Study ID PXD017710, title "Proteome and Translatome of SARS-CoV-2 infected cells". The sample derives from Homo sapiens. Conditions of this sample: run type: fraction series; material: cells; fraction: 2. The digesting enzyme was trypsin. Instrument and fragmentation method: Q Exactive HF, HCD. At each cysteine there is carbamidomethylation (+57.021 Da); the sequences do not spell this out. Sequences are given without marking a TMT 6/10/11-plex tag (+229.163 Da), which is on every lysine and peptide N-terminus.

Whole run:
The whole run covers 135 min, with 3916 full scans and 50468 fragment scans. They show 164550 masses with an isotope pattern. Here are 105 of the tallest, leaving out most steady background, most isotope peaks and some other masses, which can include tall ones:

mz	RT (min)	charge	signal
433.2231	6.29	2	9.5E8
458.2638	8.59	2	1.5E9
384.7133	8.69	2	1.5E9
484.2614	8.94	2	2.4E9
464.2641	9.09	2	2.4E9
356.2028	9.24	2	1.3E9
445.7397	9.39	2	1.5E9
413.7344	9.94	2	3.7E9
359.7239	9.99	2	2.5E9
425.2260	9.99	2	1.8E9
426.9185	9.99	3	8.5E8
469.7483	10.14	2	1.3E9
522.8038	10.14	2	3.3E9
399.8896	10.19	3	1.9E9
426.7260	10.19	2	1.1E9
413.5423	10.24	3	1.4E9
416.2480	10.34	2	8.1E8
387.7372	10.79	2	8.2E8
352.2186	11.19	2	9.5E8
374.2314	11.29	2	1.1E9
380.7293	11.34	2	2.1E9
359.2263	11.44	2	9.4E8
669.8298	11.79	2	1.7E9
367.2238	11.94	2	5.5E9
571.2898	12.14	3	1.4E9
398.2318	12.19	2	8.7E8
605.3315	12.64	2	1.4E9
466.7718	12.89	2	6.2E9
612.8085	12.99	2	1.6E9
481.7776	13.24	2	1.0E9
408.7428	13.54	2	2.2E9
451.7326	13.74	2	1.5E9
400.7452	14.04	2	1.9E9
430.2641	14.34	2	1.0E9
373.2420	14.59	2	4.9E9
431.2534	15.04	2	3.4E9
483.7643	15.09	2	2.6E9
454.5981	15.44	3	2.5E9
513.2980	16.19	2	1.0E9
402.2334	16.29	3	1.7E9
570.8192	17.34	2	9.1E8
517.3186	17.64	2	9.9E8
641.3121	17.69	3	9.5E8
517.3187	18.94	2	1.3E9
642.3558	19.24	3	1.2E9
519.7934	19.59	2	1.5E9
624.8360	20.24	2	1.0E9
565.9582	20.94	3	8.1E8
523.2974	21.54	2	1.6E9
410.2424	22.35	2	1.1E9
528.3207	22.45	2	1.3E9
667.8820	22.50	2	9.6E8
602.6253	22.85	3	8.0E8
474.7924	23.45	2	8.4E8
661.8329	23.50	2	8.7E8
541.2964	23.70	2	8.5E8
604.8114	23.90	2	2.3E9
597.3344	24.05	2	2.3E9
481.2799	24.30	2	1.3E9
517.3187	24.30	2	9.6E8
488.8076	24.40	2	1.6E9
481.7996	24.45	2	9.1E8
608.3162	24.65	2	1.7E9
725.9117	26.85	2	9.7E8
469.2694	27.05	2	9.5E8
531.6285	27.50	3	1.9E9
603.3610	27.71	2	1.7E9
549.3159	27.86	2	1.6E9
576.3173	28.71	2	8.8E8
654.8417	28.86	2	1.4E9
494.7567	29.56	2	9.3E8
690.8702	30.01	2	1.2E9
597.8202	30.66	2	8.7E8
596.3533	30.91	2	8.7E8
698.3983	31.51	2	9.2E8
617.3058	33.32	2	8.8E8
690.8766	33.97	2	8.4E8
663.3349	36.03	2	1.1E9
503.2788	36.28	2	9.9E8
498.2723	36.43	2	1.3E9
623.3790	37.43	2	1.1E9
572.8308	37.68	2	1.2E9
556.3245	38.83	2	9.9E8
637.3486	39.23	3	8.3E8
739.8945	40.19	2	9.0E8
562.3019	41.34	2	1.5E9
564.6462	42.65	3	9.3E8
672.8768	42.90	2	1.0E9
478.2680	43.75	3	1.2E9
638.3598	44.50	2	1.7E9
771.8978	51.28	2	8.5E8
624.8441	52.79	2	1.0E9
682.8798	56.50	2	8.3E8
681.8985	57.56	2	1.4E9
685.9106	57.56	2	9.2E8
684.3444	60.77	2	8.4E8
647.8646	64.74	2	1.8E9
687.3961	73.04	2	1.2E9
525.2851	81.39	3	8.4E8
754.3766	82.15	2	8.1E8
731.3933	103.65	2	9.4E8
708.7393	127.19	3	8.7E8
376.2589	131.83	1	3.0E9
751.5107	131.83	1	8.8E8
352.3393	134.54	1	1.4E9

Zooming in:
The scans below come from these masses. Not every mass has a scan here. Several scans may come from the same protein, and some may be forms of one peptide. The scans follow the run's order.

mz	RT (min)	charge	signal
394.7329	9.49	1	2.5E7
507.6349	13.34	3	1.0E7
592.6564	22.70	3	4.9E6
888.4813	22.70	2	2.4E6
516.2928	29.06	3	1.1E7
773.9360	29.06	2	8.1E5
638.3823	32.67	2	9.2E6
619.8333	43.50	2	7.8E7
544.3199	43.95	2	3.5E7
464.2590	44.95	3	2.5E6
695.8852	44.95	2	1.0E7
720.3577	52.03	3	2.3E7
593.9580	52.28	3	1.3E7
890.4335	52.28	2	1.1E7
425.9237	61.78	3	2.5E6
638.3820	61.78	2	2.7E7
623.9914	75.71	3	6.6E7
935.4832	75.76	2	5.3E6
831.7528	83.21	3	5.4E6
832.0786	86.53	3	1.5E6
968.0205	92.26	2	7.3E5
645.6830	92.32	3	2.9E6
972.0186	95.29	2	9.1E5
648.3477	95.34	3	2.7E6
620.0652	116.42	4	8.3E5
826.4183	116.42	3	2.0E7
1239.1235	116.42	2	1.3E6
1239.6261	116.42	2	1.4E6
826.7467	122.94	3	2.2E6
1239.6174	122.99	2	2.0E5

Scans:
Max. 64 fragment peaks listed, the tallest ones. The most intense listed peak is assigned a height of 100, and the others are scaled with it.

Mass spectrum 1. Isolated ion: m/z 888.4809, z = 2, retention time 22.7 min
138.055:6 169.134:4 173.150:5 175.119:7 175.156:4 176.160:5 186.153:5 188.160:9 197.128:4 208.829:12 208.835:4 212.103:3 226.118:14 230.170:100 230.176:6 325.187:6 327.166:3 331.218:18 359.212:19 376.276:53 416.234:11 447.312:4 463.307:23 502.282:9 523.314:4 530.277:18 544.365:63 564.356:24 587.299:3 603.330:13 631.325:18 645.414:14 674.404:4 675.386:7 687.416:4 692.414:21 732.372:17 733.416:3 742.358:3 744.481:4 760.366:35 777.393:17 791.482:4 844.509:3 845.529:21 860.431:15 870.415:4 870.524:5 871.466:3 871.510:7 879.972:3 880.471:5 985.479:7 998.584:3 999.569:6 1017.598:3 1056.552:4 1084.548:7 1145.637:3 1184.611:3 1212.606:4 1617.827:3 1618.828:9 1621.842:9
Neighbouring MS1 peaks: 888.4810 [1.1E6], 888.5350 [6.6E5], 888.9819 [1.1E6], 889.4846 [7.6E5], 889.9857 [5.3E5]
Candidate: EGNTEQPVQTSK
Match confidence: 99%
Protein: REST corepressor 3 (RCOR3, Q9P2K3)
Peak annotations:
376.276  y1
463.307  y2
564.356  y3
692.414  y4
791.482  y5
1145.637  y8
359.212  b1
416.234  b2
530.277  b3
631.325  b4
760.366  b5
985.479  b7
1084.548  b8
1212.606  b9
674.404  y4-H2O
675.386  y4-NH3
870.524  y6-H2O
871.510  y6-NH3
998.584  y7-H2O
999.569  y7-NH3
742.358  b5-H2O
870.415  b6-H2O
331.218  a1
502.282  a3
603.330  a4
732.372  a5
1056.552  a8
1184.611  a9
879.972  parent-NH3^2
169.134  internal PV-CO
197.128  internal PV
226.118  internal QP
325.187  internal QPV
230.170  whole tag
880.471  parent-NH3^2 M+1

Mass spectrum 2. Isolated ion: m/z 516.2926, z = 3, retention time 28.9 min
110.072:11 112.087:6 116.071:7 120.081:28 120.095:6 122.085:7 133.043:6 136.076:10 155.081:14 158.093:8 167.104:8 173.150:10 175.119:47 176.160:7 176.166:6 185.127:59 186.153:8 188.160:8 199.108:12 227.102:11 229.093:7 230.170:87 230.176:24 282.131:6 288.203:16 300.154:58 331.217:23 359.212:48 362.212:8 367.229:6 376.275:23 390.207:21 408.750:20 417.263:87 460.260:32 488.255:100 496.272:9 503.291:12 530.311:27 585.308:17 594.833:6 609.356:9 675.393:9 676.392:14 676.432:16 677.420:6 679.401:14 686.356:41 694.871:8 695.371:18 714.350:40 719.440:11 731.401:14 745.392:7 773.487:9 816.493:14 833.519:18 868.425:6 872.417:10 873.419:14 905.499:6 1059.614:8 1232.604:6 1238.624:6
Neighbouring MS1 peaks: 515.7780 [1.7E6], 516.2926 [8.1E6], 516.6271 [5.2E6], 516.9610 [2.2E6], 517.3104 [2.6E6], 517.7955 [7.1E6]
Candidate: EEPEPGFKR
Match confidence: 99%
Protein: Glutamine--tRNA ligase (QARS1, P47897)
Peak annotations:
175.119  y1
833.519  y5
417.263  y5^2
1059.614  y7
530.311  y7^2
594.833  y8^2
359.212  b1
488.255  b2
585.308  b3
714.350  b4
868.425  b6
158.093  y1-NH3
719.440  y4-NH3
816.493  y5-NH3
408.750  y5-NH3^2
331.217  a1
460.260  a2
686.356  a4
155.081  internal PG
199.108  internal EP-CO
227.102  internal EP
112.087  imm R-NH3
120.081  imm F
230.170  whole tag

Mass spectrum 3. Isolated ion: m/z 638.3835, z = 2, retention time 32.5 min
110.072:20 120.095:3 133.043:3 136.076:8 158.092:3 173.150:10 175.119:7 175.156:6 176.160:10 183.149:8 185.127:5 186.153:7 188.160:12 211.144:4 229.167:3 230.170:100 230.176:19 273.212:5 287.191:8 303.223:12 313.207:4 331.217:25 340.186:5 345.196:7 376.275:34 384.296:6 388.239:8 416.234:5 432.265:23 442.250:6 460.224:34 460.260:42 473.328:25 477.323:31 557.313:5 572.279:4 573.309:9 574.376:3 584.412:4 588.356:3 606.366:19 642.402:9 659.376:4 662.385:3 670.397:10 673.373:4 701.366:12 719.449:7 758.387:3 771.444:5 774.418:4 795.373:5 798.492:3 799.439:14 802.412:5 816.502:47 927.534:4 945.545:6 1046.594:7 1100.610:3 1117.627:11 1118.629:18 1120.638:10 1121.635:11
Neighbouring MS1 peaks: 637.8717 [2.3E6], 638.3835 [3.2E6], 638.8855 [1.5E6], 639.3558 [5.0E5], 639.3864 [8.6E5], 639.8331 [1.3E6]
Candidate: TEPIETK
Match confidence: 99%
Protein: Remodeling and spacing factor 1 (RSF1, Q96T23)
Peak annotations:
376.275  y1
477.323  y2
606.366  y3
719.449  y4
816.502  y5
945.545  y6
331.217  b1
460.260  b2
557.313  b3
670.397  b4
799.439  b5
588.356  y3-H2O
798.492  y5-H2O
927.534  y6-H2O
442.250  b2-H2O
303.223  a1
432.265  a2
642.402  a4
771.444  a5
340.186  internal EPI
230.170  whole tag
Likely also present: DDIQTPK (2+, m/z 637.87): b2 460.224, y2 473.328, b3 573.309, y3 574.376, b4 701.366, b5 802.412

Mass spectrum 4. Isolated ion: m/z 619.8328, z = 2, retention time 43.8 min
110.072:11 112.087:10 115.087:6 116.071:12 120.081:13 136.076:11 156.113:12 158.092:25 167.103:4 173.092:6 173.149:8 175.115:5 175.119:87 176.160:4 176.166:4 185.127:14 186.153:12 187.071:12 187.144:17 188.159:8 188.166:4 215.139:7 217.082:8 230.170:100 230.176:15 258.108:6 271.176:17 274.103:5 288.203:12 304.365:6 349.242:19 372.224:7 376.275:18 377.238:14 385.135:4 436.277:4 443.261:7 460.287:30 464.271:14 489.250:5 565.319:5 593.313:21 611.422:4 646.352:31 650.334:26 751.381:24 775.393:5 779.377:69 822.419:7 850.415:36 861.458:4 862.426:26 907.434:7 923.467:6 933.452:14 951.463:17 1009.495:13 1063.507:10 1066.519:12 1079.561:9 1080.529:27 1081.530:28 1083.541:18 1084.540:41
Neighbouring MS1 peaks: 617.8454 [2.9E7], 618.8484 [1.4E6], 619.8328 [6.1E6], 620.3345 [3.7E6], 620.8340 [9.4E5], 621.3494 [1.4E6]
Candidate: FSEGEATLR
Match confidence: 99%
Protein: Glutamine--tRNA ligase (QARS1, P47897)
Peak annotations:
175.119  y1
288.203  y2
460.287  y4
646.352  y6
775.393  y7
862.426  y8
377.238  b1
464.271  b2
593.313  b3
650.334  b4
779.377  b5
850.415  b6
951.463  b7
158.092  y1-NH3
271.176  y2-NH3
372.224  y3-NH3
443.261  y4-NH3
933.452  b7-H2O
349.242  a1
436.277  a2
565.319  a3
751.381  a5
822.419  a6
923.467  a7
173.092  internal AT
187.071  internal EG
187.144  internal TL-CO
215.139  internal TL
217.082  internal SE
258.108  internal GEA
274.103  internal SEG
112.087  imm R-NH3
120.081  imm F
230.170  whole tag

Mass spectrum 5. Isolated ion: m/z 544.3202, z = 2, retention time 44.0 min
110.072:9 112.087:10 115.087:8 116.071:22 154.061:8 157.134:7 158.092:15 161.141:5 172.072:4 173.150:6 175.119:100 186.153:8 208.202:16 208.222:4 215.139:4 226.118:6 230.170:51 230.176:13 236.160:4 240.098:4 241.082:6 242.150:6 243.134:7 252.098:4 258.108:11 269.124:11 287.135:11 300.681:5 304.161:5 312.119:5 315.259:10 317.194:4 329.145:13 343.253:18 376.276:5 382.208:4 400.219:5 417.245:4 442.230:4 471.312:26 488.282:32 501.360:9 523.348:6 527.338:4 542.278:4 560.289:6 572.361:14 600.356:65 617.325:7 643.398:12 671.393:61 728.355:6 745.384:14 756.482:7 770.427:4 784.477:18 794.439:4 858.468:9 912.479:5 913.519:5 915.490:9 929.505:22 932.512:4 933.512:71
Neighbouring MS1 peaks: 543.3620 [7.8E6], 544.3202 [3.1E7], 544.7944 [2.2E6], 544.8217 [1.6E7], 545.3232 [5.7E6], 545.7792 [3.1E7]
Candidate: LQEALER
Match confidence: 99%
Protein: Caldesmon (CALD1, Q05682) (or a close relative)
Peak annotations:
175.119  y1
304.161  y2
417.245  y3
488.282  y4
617.325  y5
745.384  y6
343.253  b1
471.312  b2
600.356  b3
671.393  b4
784.477  b5
913.519  b6
158.092  y1-NH3
287.135  y2-NH3
400.219  y3-NH3
728.355  y6-NH3
315.259  a1
572.361  a3
643.398  a4
756.482  a5
215.139  internal LE-CO
240.098  internal QE-H2O
243.134  internal LE
258.108  internal QE
329.145  internal QEA
442.230  internal QEAL
112.087  imm R-NH3
230.170  whole tag

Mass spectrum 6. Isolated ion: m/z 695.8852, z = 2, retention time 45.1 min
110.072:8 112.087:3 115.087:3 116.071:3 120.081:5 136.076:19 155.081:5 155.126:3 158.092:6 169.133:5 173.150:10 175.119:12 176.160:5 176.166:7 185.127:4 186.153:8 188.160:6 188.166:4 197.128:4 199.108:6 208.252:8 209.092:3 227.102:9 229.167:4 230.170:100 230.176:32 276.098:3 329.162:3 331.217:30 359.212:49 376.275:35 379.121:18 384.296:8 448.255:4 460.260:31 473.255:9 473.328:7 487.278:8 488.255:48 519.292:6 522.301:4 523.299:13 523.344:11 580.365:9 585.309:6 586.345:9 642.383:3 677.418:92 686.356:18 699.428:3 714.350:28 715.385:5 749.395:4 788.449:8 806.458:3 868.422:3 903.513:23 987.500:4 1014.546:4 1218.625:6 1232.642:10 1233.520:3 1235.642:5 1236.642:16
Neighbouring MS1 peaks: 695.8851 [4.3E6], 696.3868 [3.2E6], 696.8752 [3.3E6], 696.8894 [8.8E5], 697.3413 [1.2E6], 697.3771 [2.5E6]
Against scan 2, the neutral mass is about 156.10 Da lighter. Recurring here: that scan's b1, b2, b3, b4 and b6. Moved by the same mass: that scan's y5 to 677.418 (y4 here), y7 to 903.513 (y6 here).
Candidate: EEPEPGFK
Match confidence: 99%
Protein: Glutamine--tRNA ligase (QARS1, P47897)
Peak annotations:
376.275  y1
523.344  y2
580.365  y3
677.418  y4
806.458  y5
903.513  y6
359.212  b1
488.255  b2
585.309  b3
714.350  b4
868.422  b6
788.449  y5-H2O
1014.546  y7-H2O
331.217  a1
460.260  a2
686.356  a4
155.081  internal PG
199.108  internal EP-CO
209.092  internal EP-H2O
227.102  internal EP
120.081  imm F
230.170  whole tag

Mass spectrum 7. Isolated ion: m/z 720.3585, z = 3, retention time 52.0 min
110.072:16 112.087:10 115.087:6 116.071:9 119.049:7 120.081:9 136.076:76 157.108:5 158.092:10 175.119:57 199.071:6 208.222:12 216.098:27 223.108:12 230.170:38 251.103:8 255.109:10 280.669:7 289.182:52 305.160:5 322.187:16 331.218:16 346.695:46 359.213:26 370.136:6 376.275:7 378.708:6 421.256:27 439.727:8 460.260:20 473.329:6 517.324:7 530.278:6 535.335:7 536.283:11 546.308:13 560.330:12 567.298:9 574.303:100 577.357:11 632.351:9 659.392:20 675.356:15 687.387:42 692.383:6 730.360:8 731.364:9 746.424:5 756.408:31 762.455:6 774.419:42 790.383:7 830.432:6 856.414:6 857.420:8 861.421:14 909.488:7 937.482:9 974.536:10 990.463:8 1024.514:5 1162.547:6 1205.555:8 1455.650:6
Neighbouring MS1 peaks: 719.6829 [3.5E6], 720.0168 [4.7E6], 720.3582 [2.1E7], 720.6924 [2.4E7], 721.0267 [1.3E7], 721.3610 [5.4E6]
Candidate: ETNISYSQEADDRVFR
Match confidence: 99%
Protein: Alkyldihydroxyacetonephosphate synthase, peroxisomal (AGPS, O00116)
Peak annotations:
175.119  y1
322.187  y2
421.256  y3
577.357  y4
289.182  y4^2
692.383  y5
346.695  y5^2
439.727  y7^2
359.213  b1
460.260  b2
574.303  b3
687.387  b4
774.419  b5
937.482  b6
1024.514  b7
157.108  y1-H2O
158.092  y1-NH3
305.160  y2-NH3
560.330  y4-NH3
280.669  y4-NH3^2
675.356  y5-NH3
790.383  y6-NH3
861.421  y7-NH3
990.463  y8-NH3
1205.555  y10-NH3
1455.650  y12-NH3
756.408  b5-H2O
331.218  a1
546.308  a3
659.392  a4
746.424  a5
909.488  a6
216.098  internal TN
223.108  internal SY-CO
251.103  internal SY
112.087  imm R-NH3
120.081  imm F
136.076  imm Y
230.170  whole tag

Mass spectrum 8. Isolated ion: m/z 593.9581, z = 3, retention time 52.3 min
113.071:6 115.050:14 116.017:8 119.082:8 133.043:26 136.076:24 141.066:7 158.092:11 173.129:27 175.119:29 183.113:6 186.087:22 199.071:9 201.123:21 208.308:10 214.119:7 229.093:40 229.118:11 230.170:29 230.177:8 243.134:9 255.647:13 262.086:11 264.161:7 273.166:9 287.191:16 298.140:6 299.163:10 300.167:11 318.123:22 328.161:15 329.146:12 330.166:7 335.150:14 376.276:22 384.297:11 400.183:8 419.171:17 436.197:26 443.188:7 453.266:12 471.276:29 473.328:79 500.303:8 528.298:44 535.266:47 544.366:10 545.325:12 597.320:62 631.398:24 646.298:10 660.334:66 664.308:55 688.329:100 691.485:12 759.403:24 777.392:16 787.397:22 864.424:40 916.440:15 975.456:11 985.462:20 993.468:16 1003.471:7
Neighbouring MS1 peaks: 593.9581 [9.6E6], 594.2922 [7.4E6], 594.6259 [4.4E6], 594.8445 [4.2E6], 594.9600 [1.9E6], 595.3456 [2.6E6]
Candidate: GPSGCVESLEVTCR
Match confidence: 99%
Protein: Glutamine--tRNA ligase (QARS1, P47897)
Peak annotations:
175.119  y1
335.150  y2
436.197  y3
535.266  y4
664.308  y5
777.392  y6
864.424  y7
993.468  y8
287.191  b1
471.276  b3
528.298  b4
688.329  b5
787.397  b6
916.440  b7
1003.471  b8
158.092  y1-NH3
318.123  y2-NH3
419.171  y3-NH3
646.298  y5-H2O
975.456  y8-H2O
453.266  b3-H2O
985.462  b8-H2O
500.303  a4
660.334  a5
759.403  a6
173.129  internal SL-CO
183.113  internal SL-H2O
201.123  internal SL
229.118  internal VE
243.134  internal LE
262.086  internal TC
330.166  internal ESL
133.043  imm C(cam)
230.170  whole tag

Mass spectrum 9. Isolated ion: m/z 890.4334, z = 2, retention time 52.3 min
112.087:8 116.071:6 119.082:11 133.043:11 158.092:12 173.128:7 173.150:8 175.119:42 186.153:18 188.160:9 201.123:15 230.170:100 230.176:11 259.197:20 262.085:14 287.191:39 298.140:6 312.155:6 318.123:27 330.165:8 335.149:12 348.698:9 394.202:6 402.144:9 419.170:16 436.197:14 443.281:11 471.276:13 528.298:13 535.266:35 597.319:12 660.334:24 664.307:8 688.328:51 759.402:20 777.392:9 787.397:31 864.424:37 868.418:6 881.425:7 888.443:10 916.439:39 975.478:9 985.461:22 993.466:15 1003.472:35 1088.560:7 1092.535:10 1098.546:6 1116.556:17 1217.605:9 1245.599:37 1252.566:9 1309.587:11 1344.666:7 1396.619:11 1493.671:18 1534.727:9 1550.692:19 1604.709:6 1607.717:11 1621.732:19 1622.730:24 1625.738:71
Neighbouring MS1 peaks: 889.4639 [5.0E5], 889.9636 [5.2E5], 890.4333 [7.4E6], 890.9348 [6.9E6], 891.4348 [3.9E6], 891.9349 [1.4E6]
Same neutral mass as scan 8, in a different charge state and at about the same time. The peaks in common include scan 8's y1, y2, y3, y4, y5, y6, y7 and y8.
Candidate: GPSGCVESLEVTCR
Match confidence: 99%
Protein: Glutamine--tRNA ligase (QARS1, P47897)
Peak annotations:
175.119  y1
335.149  y2
436.197  y3
535.266  y4
664.307  y5
777.392  y6
864.424  y7
993.466  y8
1092.535  y9
1252.566  y10
1309.587  y11
1396.619  y12
1493.671  y13
287.191  b1
471.276  b3
528.298  b4
688.328  b5
787.397  b6
916.439  b7
1003.472  b8
1116.556  b9
1245.599  b10
1344.666  b11
158.092  y1-NH3
318.123  y2-NH3
419.170  y3-NH3
985.461  b8-H2O
1098.546  b9-H2O
259.197  a1
443.281  a3
660.334  a5
759.402  a6
888.443  a7
975.478  a8
1088.560  a9
1217.605  a10
881.425  parent-H2O^2
173.128  internal SL-CO
201.123  internal SL
262.085  internal TC
312.155  internal ESL-H2O
330.165  internal ESL
402.144  internal PSGC
112.087  imm R-NH3
133.043  imm C(cam)
230.170  whole tag

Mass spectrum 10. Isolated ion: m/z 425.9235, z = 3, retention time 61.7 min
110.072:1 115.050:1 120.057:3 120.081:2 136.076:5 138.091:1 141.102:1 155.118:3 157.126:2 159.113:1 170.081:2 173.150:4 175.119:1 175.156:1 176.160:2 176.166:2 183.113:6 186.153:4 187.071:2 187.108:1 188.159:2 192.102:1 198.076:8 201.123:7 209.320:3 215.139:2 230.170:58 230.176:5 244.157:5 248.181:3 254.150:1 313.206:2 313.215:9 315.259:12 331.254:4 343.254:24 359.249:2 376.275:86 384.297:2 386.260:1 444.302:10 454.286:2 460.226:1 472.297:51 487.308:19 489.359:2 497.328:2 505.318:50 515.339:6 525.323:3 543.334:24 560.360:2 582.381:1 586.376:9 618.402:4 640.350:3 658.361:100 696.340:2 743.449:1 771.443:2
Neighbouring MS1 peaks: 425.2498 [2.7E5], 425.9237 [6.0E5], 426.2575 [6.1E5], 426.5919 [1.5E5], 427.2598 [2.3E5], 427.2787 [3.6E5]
Candidate: LEADLEK
Match confidence: 95%
Protein: Glutamine--tRNA ligase (QARS1, P47897) (or a close relative)
Peak annotations:
376.275  y1
505.318  y2
618.402  y3
343.254  b1
472.297  b2
543.334  b3
658.361  b4
771.443  b5
359.249  y1-NH3
487.308  y2-H2O
244.157  y2-H2O^2
454.286  b2-H2O
525.323  b3-H2O
640.350  b4-H2O
315.259  a1
444.302  a2
515.339  a3
743.449  a5
187.071  internal AD
230.170  whole tag

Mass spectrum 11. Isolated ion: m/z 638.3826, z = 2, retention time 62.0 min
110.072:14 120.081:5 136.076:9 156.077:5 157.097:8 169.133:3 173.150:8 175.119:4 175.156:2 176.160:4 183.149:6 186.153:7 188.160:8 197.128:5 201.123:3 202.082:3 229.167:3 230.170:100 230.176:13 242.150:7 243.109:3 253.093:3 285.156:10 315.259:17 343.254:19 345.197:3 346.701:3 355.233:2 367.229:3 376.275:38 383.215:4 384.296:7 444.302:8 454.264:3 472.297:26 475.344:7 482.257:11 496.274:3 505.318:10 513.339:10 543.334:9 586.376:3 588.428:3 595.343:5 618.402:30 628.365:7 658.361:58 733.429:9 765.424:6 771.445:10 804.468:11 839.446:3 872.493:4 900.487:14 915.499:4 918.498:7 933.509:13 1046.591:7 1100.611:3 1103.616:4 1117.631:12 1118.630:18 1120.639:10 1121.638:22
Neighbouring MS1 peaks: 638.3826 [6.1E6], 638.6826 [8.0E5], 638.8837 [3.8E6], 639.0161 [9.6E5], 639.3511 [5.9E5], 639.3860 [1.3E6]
Same neutral mass as scan 10, in a different charge state and at about the same time. Recurring here: scan 10's b1, b2, b3, b4, b5, y1, y2 and y3.
Candidate: LEADLEK
Match confidence: 95%
Protein: Glutamine--tRNA ligase (QARS1, P47897) (or a close relative)
Peak annotations:
376.275  y1
505.318  y2
618.402  y3
733.429  y4
804.468  y5
933.509  y6
343.254  b1
472.297  b2
543.334  b3
658.361  b4
771.445  b5
900.487  b6
915.499  y6-H2O
315.259  a1
444.302  a2
872.493  a6
230.170  whole tag

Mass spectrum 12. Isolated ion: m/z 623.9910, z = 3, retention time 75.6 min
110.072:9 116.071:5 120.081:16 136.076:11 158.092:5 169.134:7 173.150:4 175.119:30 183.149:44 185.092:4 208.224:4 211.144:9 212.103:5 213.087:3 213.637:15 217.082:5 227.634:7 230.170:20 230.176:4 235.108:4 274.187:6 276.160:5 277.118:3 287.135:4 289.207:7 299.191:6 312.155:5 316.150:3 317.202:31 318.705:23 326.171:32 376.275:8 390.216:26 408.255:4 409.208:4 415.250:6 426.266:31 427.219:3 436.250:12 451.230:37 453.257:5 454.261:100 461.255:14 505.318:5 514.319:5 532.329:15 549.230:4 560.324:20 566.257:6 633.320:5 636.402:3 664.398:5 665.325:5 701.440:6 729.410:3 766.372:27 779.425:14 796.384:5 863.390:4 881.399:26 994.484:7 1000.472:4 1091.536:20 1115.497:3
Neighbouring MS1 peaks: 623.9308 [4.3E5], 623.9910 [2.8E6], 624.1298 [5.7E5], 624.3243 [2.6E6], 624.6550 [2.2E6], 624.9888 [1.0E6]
Candidate: SHPLDPIDTVDFER
Match confidence: 99%
Protein: Glutamine--tRNA ligase (QARS1, P47897)
Peak annotations:
175.119  y1
451.230  y3
566.257  y4
665.325  y5
766.372  y6
881.399  y7
994.484  y8
1091.536  y9
317.202  b1
454.261  b2
227.634  b2^2
276.160  b3^2
664.398  b4
779.425  b5
390.216  b5^2
158.092  y1-NH3
287.135  y2-NH3
549.230  y4-NH3
863.390  y7-H2O
436.250  b2-H2O
289.207  a1
426.266  a2
636.402  a4
183.149  internal PL-CO
185.092  internal DP-CO
211.144  internal PL
213.087  internal DP
217.082  internal DT
277.118  internal FE
316.150  internal DTV
326.171  internal PLD
427.219  internal PIDT
110.072  imm H
120.081  imm F
230.170  whole tag
Likely also present: SSGVPVDGFYTEEVR (3+, m/z 624.32): y2 274.187, b3 461.255, b4 560.324, y5 633.320, y6 796.384, y8 1000.472, y9 1115.497

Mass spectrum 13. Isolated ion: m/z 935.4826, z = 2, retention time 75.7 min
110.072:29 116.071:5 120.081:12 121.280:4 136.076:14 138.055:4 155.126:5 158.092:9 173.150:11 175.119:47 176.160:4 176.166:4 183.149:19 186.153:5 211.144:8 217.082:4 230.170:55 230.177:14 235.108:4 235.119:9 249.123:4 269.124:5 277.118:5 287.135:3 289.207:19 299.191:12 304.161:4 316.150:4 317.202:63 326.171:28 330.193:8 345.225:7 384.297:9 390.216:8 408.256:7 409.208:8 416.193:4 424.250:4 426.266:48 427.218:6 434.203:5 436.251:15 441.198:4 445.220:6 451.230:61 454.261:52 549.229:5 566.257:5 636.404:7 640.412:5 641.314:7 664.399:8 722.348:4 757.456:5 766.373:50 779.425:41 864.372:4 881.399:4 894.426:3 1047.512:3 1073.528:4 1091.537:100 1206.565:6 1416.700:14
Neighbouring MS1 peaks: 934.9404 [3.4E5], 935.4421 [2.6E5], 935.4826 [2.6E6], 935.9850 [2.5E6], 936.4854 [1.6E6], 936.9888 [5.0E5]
Same neutral mass as scan 12, in a different charge state and at about the same time. Recurring here: scan 12's b4, b5, y1, y3, y4, y6, y7 and y9.
Candidate: SHPLDPIDTVDFER
Match confidence: 99%
Protein: Glutamine--tRNA ligase (QARS1, P47897)
Peak annotations:
175.119  y1
304.161  y2
451.230  y3
566.257  y4
766.373  y6
881.399  y7
1091.537  y9
1206.565  y10
1416.700  y12
317.202  b1
454.261  b2
664.399  b4
779.425  b5
158.092  y1-NH3
287.135  y2-NH3
434.203  y3-NH3
549.229  y4-NH3
864.372  y7-NH3
1073.528  y9-H2O
436.251  b2-H2O
289.207  a1
426.266  a2
636.404  a4
183.149  internal PL-CO
211.144  internal PL
217.082  internal DT
235.119  internal HP
249.123  internal FE-CO
277.118  internal FE
316.150  internal DTV
326.171  internal PLD
427.218  internal PIDT
441.198  internal DPID
641.314  internal PIDTVD
110.072  imm H
120.081  imm F
230.170  whole tag

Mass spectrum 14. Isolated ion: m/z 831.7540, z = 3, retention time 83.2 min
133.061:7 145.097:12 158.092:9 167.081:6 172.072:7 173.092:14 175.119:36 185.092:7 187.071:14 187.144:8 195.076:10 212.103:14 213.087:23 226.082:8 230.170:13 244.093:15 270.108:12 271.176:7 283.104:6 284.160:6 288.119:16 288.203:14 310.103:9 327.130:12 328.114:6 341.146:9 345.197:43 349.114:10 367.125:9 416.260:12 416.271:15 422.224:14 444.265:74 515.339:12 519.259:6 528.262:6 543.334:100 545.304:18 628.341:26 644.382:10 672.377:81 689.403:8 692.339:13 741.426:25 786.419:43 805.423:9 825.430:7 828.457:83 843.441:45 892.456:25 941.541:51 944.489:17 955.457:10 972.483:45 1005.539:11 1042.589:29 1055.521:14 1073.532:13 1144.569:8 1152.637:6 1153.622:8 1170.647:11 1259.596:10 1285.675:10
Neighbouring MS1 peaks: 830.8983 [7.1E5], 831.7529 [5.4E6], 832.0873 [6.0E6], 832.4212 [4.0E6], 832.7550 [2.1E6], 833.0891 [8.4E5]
Candidate: DVVENGETADQTLSLM[+15.9949]EQLR
Match confidence: 99%
Protein: Glutamine--tRNA ligase (QARS1, P47897)
Peak annotations:
175.119  y1
288.203  y2
416.260  y3
545.304  y4
692.339  y5
805.423  y6
892.456  y7
1005.539  y8
345.197  b1
444.265  b2
543.334  b3
672.377  b4
786.419  b5
843.441  b6
972.483  b7
1073.532  b8
1144.569  b9
1259.596  b10
158.092  y1-NH3
271.176  y2-NH3
628.341  y5-CH4SO
741.426  y6-CH4SO
828.457  y7-CH4SO
941.541  y8-CH4SO
1042.589  y9-CH4SO
1170.647  y10-CH4SO
1285.675  y11-CH4SO
825.430  b6-H2O
955.457  b7-NH3
1055.521  b8-H2O
416.271  a2
515.339  a3
644.382  a4
944.489  a7
145.097  internal TA-CO
172.072  internal NG
173.092  internal TA
187.071  internal GE
226.082  internal EN-H2O
244.093  internal EN
270.108  internal GET-H2O
288.119  internal GET
230.170  whole tag

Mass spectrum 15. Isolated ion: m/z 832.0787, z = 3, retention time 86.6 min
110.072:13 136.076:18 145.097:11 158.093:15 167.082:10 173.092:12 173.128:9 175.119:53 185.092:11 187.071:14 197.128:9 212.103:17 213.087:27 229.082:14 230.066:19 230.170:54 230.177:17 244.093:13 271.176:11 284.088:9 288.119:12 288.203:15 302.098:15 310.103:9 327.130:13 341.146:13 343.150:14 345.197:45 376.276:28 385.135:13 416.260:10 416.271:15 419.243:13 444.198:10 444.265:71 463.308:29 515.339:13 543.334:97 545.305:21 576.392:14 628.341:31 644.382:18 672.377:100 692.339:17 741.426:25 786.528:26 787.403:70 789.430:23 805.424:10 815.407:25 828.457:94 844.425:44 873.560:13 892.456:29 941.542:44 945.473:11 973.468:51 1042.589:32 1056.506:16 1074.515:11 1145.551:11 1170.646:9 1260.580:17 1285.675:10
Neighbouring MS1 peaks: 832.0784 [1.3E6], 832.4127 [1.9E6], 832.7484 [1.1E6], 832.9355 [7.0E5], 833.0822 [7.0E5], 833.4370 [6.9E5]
Against scan 14, this peptide measures about 0.97 Da heavier. Shared peaks include scan 14's b4, y1, y2, y3, y4, y5, y6 and y7. Moved by the same mass: scan 14's b5 to 787.403, b6 to 844.425, b7 to 973.468, b8 to 1074.515, b9 to 1145.551.
Candidate: DVVEN[+0.9840]GETADQTLSLM[+15.9949]EQLR
Match confidence: 99%
Protein: Glutamine--tRNA ligase (QARS1, P47897)
Peak annotations:
175.119  y1
288.203  y2
416.260  y3
545.305  y4
692.339  y5
805.424  y6
892.456  y7
345.197  b1
444.265  b2
543.334  b3
672.377  b4
787.403  b5
844.425  b6
973.468  b7
1074.515  b8
1145.551  b9
1260.580  b10
158.093  y1-NH3
271.176  y2-NH3
628.341  y5-CH4SO
741.426  y6-CH4SO
828.457  y7-CH4SO
941.542  y8-CH4SO
1042.589  y9-CH4SO
1170.646  y10-CH4SO
1285.675  y11-CH4SO
1056.506  b8-H2O
416.271  a2
515.339  a3
644.382  a4
945.473  a7
145.097  internal TA-CO
173.092  internal TA
187.071  internal GE
244.093  internal DQ
284.088  internal EN[+0.9840]G-H2O
288.119  internal GET
302.098  internal EN[+0.9840]G
230.170  whole tag

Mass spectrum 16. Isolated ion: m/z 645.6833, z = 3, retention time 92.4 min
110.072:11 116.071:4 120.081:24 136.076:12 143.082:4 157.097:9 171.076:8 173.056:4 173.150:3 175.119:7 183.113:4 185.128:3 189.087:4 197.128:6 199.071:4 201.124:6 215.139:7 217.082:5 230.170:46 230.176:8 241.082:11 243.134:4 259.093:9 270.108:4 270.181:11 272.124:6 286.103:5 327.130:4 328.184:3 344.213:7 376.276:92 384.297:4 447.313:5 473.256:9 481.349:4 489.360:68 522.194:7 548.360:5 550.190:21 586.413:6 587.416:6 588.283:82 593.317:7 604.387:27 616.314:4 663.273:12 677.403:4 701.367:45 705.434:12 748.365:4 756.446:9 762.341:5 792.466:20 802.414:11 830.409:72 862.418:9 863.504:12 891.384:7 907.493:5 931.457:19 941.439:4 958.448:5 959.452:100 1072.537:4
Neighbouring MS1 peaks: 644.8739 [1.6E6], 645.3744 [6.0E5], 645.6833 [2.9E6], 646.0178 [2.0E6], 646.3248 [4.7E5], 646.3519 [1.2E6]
Candidate: NEDLEEIASTDLK
Match confidence: 99%
Protein: Immunoglobulin-binding protein 1 (IGBP1, P78318)
Peak annotations:
376.276  y1
489.360  y2
604.387  y3
705.434  y4
792.466  y5
863.504  y6
344.213  b1
473.256  b2
588.283  b3
701.367  b4
830.409  b5
959.452  b6
1072.537  b7
941.439  b6-H2O
802.414  a5
931.457  a6
171.076  internal ST-H2O
185.128  internal IA
189.087  internal ST
199.071  internal TD-H2O
215.139  internal LE-CO
217.082  internal TD
241.082  internal EE-H2O
243.134  internal LE
259.093  internal EE
230.170  whole tag

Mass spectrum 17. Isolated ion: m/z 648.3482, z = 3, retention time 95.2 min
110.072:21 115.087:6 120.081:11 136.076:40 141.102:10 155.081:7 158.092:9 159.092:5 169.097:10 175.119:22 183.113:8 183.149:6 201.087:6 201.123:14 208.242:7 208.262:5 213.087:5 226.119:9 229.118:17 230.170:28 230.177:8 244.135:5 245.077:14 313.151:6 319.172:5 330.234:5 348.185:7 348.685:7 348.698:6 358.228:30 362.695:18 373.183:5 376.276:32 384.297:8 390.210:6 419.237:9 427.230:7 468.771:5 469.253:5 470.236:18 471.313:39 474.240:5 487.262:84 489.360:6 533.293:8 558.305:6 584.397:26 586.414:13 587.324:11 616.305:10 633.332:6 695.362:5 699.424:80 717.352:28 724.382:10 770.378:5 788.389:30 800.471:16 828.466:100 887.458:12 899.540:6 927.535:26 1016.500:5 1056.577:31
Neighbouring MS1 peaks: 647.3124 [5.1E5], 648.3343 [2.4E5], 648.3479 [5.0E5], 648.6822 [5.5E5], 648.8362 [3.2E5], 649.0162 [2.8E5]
Candidate: QLLDEVEVATEPAGSR
Match confidence: 99%
Protein: Immunoglobulin-binding protein 1 (IGBP1, P78318)
Peak annotations:
175.119  y1
319.172  y3
390.210  y4
487.262  y5
244.135  y5^2
616.305  y6
717.352  y7
788.389  y8
887.458  y9
1016.500  y10
358.228  b1
471.313  b2
584.397  b3
699.424  b4
828.466  b5
927.535  b6
1056.577  b7
158.092  y1-NH3
373.183  y4-NH3
469.253  y5-H2O
470.236  y5-NH3
770.378  y8-H2O
330.234  a1
800.471  a5
899.540  a6
141.102  internal PA-CO
169.097  internal PA
201.123  internal LD-CO
226.119  internal PAG
229.118  internal LD
245.077  internal DE
313.151  internal PAGS
230.170  whole tag

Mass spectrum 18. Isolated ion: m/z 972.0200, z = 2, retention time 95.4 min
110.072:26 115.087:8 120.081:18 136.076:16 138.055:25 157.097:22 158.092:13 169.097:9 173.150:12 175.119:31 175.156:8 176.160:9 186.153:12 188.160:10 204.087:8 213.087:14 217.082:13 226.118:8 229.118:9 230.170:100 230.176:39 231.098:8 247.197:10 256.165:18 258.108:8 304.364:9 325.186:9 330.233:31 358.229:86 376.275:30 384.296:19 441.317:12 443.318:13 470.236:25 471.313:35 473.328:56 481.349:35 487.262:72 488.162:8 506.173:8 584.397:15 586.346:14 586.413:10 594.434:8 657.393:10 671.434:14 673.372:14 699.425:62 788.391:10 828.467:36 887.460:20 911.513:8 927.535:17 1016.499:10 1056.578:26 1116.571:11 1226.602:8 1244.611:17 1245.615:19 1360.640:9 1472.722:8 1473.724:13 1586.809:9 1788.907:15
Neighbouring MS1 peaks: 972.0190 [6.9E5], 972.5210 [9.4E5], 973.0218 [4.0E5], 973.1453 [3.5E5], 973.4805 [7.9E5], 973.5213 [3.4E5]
Same neutral mass as scan 17, at another charge and at about the same time. Recurring here: that scan's b5, b6, b7, y1, y5, y8, y9 and y10.
Candidate: QLLDEVEVATEPAGSR
Match confidence: 99%
Protein: Immunoglobulin-binding protein 1 (IGBP1, P78318)
Peak annotations:
175.119  y1
487.262  y5
788.391  y8
887.460  y9
1016.499  y10
1244.611  y12
1472.722  y14
358.229  b1
471.313  b2
584.397  b3
699.425  b4
828.467  b5
927.535  b6
1056.578  b7
158.092  y1-NH3
470.236  y5-NH3
1226.602  y12-H2O
330.233  a1
443.318  a2
671.434  a4
169.097  internal PA
213.087  internal TE-H2O
226.118  internal PAG
229.118  internal LD
231.098  internal TE
230.170  whole tag
1245.615  y12 M+1
1473.724  y14 M+1

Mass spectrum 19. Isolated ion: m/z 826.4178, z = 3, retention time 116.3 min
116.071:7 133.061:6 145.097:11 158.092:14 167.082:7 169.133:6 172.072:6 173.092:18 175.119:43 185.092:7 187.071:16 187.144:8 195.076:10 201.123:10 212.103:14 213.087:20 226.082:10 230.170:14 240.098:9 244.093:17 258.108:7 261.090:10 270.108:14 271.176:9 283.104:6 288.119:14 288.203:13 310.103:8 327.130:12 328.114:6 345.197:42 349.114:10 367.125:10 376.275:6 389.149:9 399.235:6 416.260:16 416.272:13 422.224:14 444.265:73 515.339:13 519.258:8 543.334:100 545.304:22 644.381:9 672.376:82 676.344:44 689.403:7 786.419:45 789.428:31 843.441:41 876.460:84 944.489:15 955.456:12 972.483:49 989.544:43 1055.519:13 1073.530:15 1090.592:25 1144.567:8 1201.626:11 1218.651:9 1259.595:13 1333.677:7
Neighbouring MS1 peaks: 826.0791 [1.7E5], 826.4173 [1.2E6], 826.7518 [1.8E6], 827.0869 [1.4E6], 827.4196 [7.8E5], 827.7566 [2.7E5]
Relative to scan 14, the neutral mass is about 16.01 Da lighter. The peaks in common include that scan's b7, b8, b9, b10, y1, y2, y3 and y4. Moved by the same mass: that scan's y5 to 676.344, y6 to 789.428, y7 to 876.460, y8 to 989.544.
Candidate: DVVENGETADQTLSLMEQLR
Match confidence: 99%
Protein: Glutamine--tRNA ligase (QARS1, P47897)
Peak annotations:
175.119  y1
288.203  y2
416.260  y3
545.304  y4
676.344  y5
789.428  y6
876.460  y7
989.544  y8
1090.592  y9
1218.651  y10
1333.677  y11
345.197  b1
444.265  b2
543.334  b3
672.376  b4
786.419  b5
843.441  b6
972.483  b7
1073.530  b8
1144.567  b9
1259.595  b10
158.092  y1-NH3
271.176  y2-NH3
399.235  y3-NH3
1201.626  y10-NH3
955.456  b7-NH3
1055.519  b8-H2O
416.272  a2
515.339  a3
644.381  a4
944.489  a7
145.097  internal TA-CO
172.072  internal NG
173.092  internal TA
187.071  internal GE
201.123  internal LS
226.082  internal EN-H2O
240.098  internal EQ-H2O
244.093  internal EN
258.108  internal EQ
261.090  internal ME
270.108  internal GET-H2O
288.119  internal GET
389.149  internal MEQ
230.170  whole tag

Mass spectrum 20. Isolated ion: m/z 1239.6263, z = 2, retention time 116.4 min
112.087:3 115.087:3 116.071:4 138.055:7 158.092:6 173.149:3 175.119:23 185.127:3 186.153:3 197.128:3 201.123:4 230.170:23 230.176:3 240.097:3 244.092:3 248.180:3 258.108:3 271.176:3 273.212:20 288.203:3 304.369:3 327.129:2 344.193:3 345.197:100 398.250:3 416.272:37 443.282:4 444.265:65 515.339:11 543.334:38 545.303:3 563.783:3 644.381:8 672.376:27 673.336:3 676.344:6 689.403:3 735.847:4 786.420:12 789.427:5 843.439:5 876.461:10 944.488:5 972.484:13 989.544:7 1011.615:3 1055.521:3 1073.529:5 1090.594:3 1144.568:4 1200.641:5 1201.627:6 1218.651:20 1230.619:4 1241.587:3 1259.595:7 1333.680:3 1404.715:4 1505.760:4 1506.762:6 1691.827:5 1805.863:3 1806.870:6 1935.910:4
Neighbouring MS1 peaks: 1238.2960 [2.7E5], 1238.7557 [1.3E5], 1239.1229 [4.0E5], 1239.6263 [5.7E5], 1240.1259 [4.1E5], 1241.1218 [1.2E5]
Candidate: DVVENGETADQTLSLMEQLR isolated at M+1
Match confidence: 99%
Protein: Glutamine--tRNA ligase (QARS1, P47897)
Peak annotations:
175.119  y1
288.203  y2
545.303  y4
676.344  y5
789.427  y6
876.461  y7
989.544  y8
1090.594  y9
1218.651  y10
1333.680  y11
1404.715  y12
1505.760  y13
1691.827  y15
1805.863  y16
345.197  b1
444.265  b2
543.334  b3
672.376  b4
786.420  b5
843.439  b6
972.484  b7
1073.529  b8
1144.568  b9
1259.595  b10
158.092  y1-NH3
271.176  y2-NH3
398.250  y3-H2O
1200.641  y10-H2O
1201.627  y10-NH3
1055.521  b8-H2O
1241.587  b10-H2O
416.272  a2
515.339  a3
644.381  a4
944.488  a7
1230.619  parent-NH3^2
201.123  internal LS
240.097  internal EQ-H2O
244.092  internal EN
258.108  internal EQ
112.087  imm R-NH3
230.170  whole tag
1506.762  y13 M+1
1806.870  y16 M+1

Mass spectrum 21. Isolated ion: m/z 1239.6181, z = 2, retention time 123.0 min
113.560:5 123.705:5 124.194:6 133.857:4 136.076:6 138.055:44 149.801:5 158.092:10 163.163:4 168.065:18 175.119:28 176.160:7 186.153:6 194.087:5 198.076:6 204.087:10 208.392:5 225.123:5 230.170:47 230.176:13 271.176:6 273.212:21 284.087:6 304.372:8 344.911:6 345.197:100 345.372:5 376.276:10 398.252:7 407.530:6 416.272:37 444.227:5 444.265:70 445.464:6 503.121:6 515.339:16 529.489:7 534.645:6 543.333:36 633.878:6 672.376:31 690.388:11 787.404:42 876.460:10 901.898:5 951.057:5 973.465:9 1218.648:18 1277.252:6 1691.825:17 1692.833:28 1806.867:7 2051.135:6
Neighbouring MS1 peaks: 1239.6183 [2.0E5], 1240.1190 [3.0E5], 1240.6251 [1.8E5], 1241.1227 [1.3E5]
Against scan 19, this peptide measures about 0.99 Da heavier. The peaks in common include that scan's b1, b2, b3, b4, y1, y7 and y10. Shifted by that mass: that scan's b5 to 787.404, b7 to 973.465.
Candidate: DVVEN[+0.9840]GETADQTLSLMEQLR
Match confidence: 90%
Protein: Glutamine--tRNA ligase (QARS1, P47897)
Peak annotations:
175.119  y1
876.460  y7
1218.648  y10
1691.825  y15
1806.867  y16
345.197  b1
444.265  b2
543.333  b3
672.376  b4
787.404  b5
973.465  b7
158.092  y1-NH3
271.176  y2-NH3
398.252  y3-H2O
416.272  a2
515.339  a3
230.170  whole tag
1692.833  y15 M+1

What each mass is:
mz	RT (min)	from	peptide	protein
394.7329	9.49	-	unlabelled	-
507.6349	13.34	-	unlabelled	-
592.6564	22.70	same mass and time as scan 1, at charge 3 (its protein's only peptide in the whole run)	EGNTEQPVQTSK	RCOR3 (rests on one peptide)
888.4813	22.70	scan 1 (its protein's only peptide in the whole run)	EGNTEQPVQTSK	RCOR3 (rests on one peptide)
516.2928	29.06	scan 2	EEPEPGFKR	QARS1
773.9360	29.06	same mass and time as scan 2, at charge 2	EEPEPGFKR	QARS1
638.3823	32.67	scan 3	TEPIETK	RSF1
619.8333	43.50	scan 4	FSEGEATLR	QARS1
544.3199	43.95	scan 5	LQEALER	CALD1 (or a close relative)
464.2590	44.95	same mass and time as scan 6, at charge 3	EEPEPGFK	QARS1
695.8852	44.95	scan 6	EEPEPGFK	QARS1
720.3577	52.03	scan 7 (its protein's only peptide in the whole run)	ETNISYSQEADDRVFR	AGPS (rests on one peptide)
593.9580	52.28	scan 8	GPSGCVESLEVTCR	QARS1
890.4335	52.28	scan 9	GPSGCVESLEVTCR	QARS1
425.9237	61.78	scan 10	LEADLEK	QARS1 (or a close relative)
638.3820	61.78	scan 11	LEADLEK	QARS1 (or a close relative)
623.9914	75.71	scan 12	SHPLDPIDTVDFER	QARS1
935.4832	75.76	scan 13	SHPLDPIDTVDFER	QARS1
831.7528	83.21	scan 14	DVVENGETADQTLSLM[+15.9949]EQLR	QARS1
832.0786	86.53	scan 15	DVVEN[+0.9840]GETADQTLSLM[+15.9949]EQLR	QARS1
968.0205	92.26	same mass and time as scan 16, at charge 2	NEDLEEIASTDLK	IGBP1
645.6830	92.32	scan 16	NEDLEEIASTDLK	IGBP1
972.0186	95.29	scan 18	QLLDEVEVATEPAGSR	IGBP1
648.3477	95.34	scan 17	QLLDEVEVATEPAGSR	IGBP1
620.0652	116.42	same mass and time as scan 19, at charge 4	DVVENGETADQTLSLMEQLR	QARS1
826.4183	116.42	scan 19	DVVENGETADQTLSLMEQLR	QARS1
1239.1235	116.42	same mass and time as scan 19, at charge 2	DVVENGETADQTLSLMEQLR	QARS1
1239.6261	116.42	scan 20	DVVENGETADQTLSLMEQLR isolated at M+1	QARS1
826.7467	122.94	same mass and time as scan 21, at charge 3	DVVEN[+0.9840]GETADQTLSLMEQLR	QARS1
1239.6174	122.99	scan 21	DVVEN[+0.9840]GETADQTLSLMEQLR	QARS1

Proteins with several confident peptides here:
- Scans 2, 4, 6, 8, 9, 10, 11, 12, 13, 14, 15, 19, 20 and 21: 7 peptides of Glutamine--tRNA ligase (QARS1, P47897). These scans cover residues 96-109, 181-187, 206-225, 395-403, 621-629 and 653-666 of its 775 residues. 1 of the peptides could also come from a close relative.
- Scans 16, 17 and 18: 2 peptides of Immunoglobulin-binding protein 1 (IGBP1, P78318). These scans cover residues 21-36 and 65-77 of its 339 residues.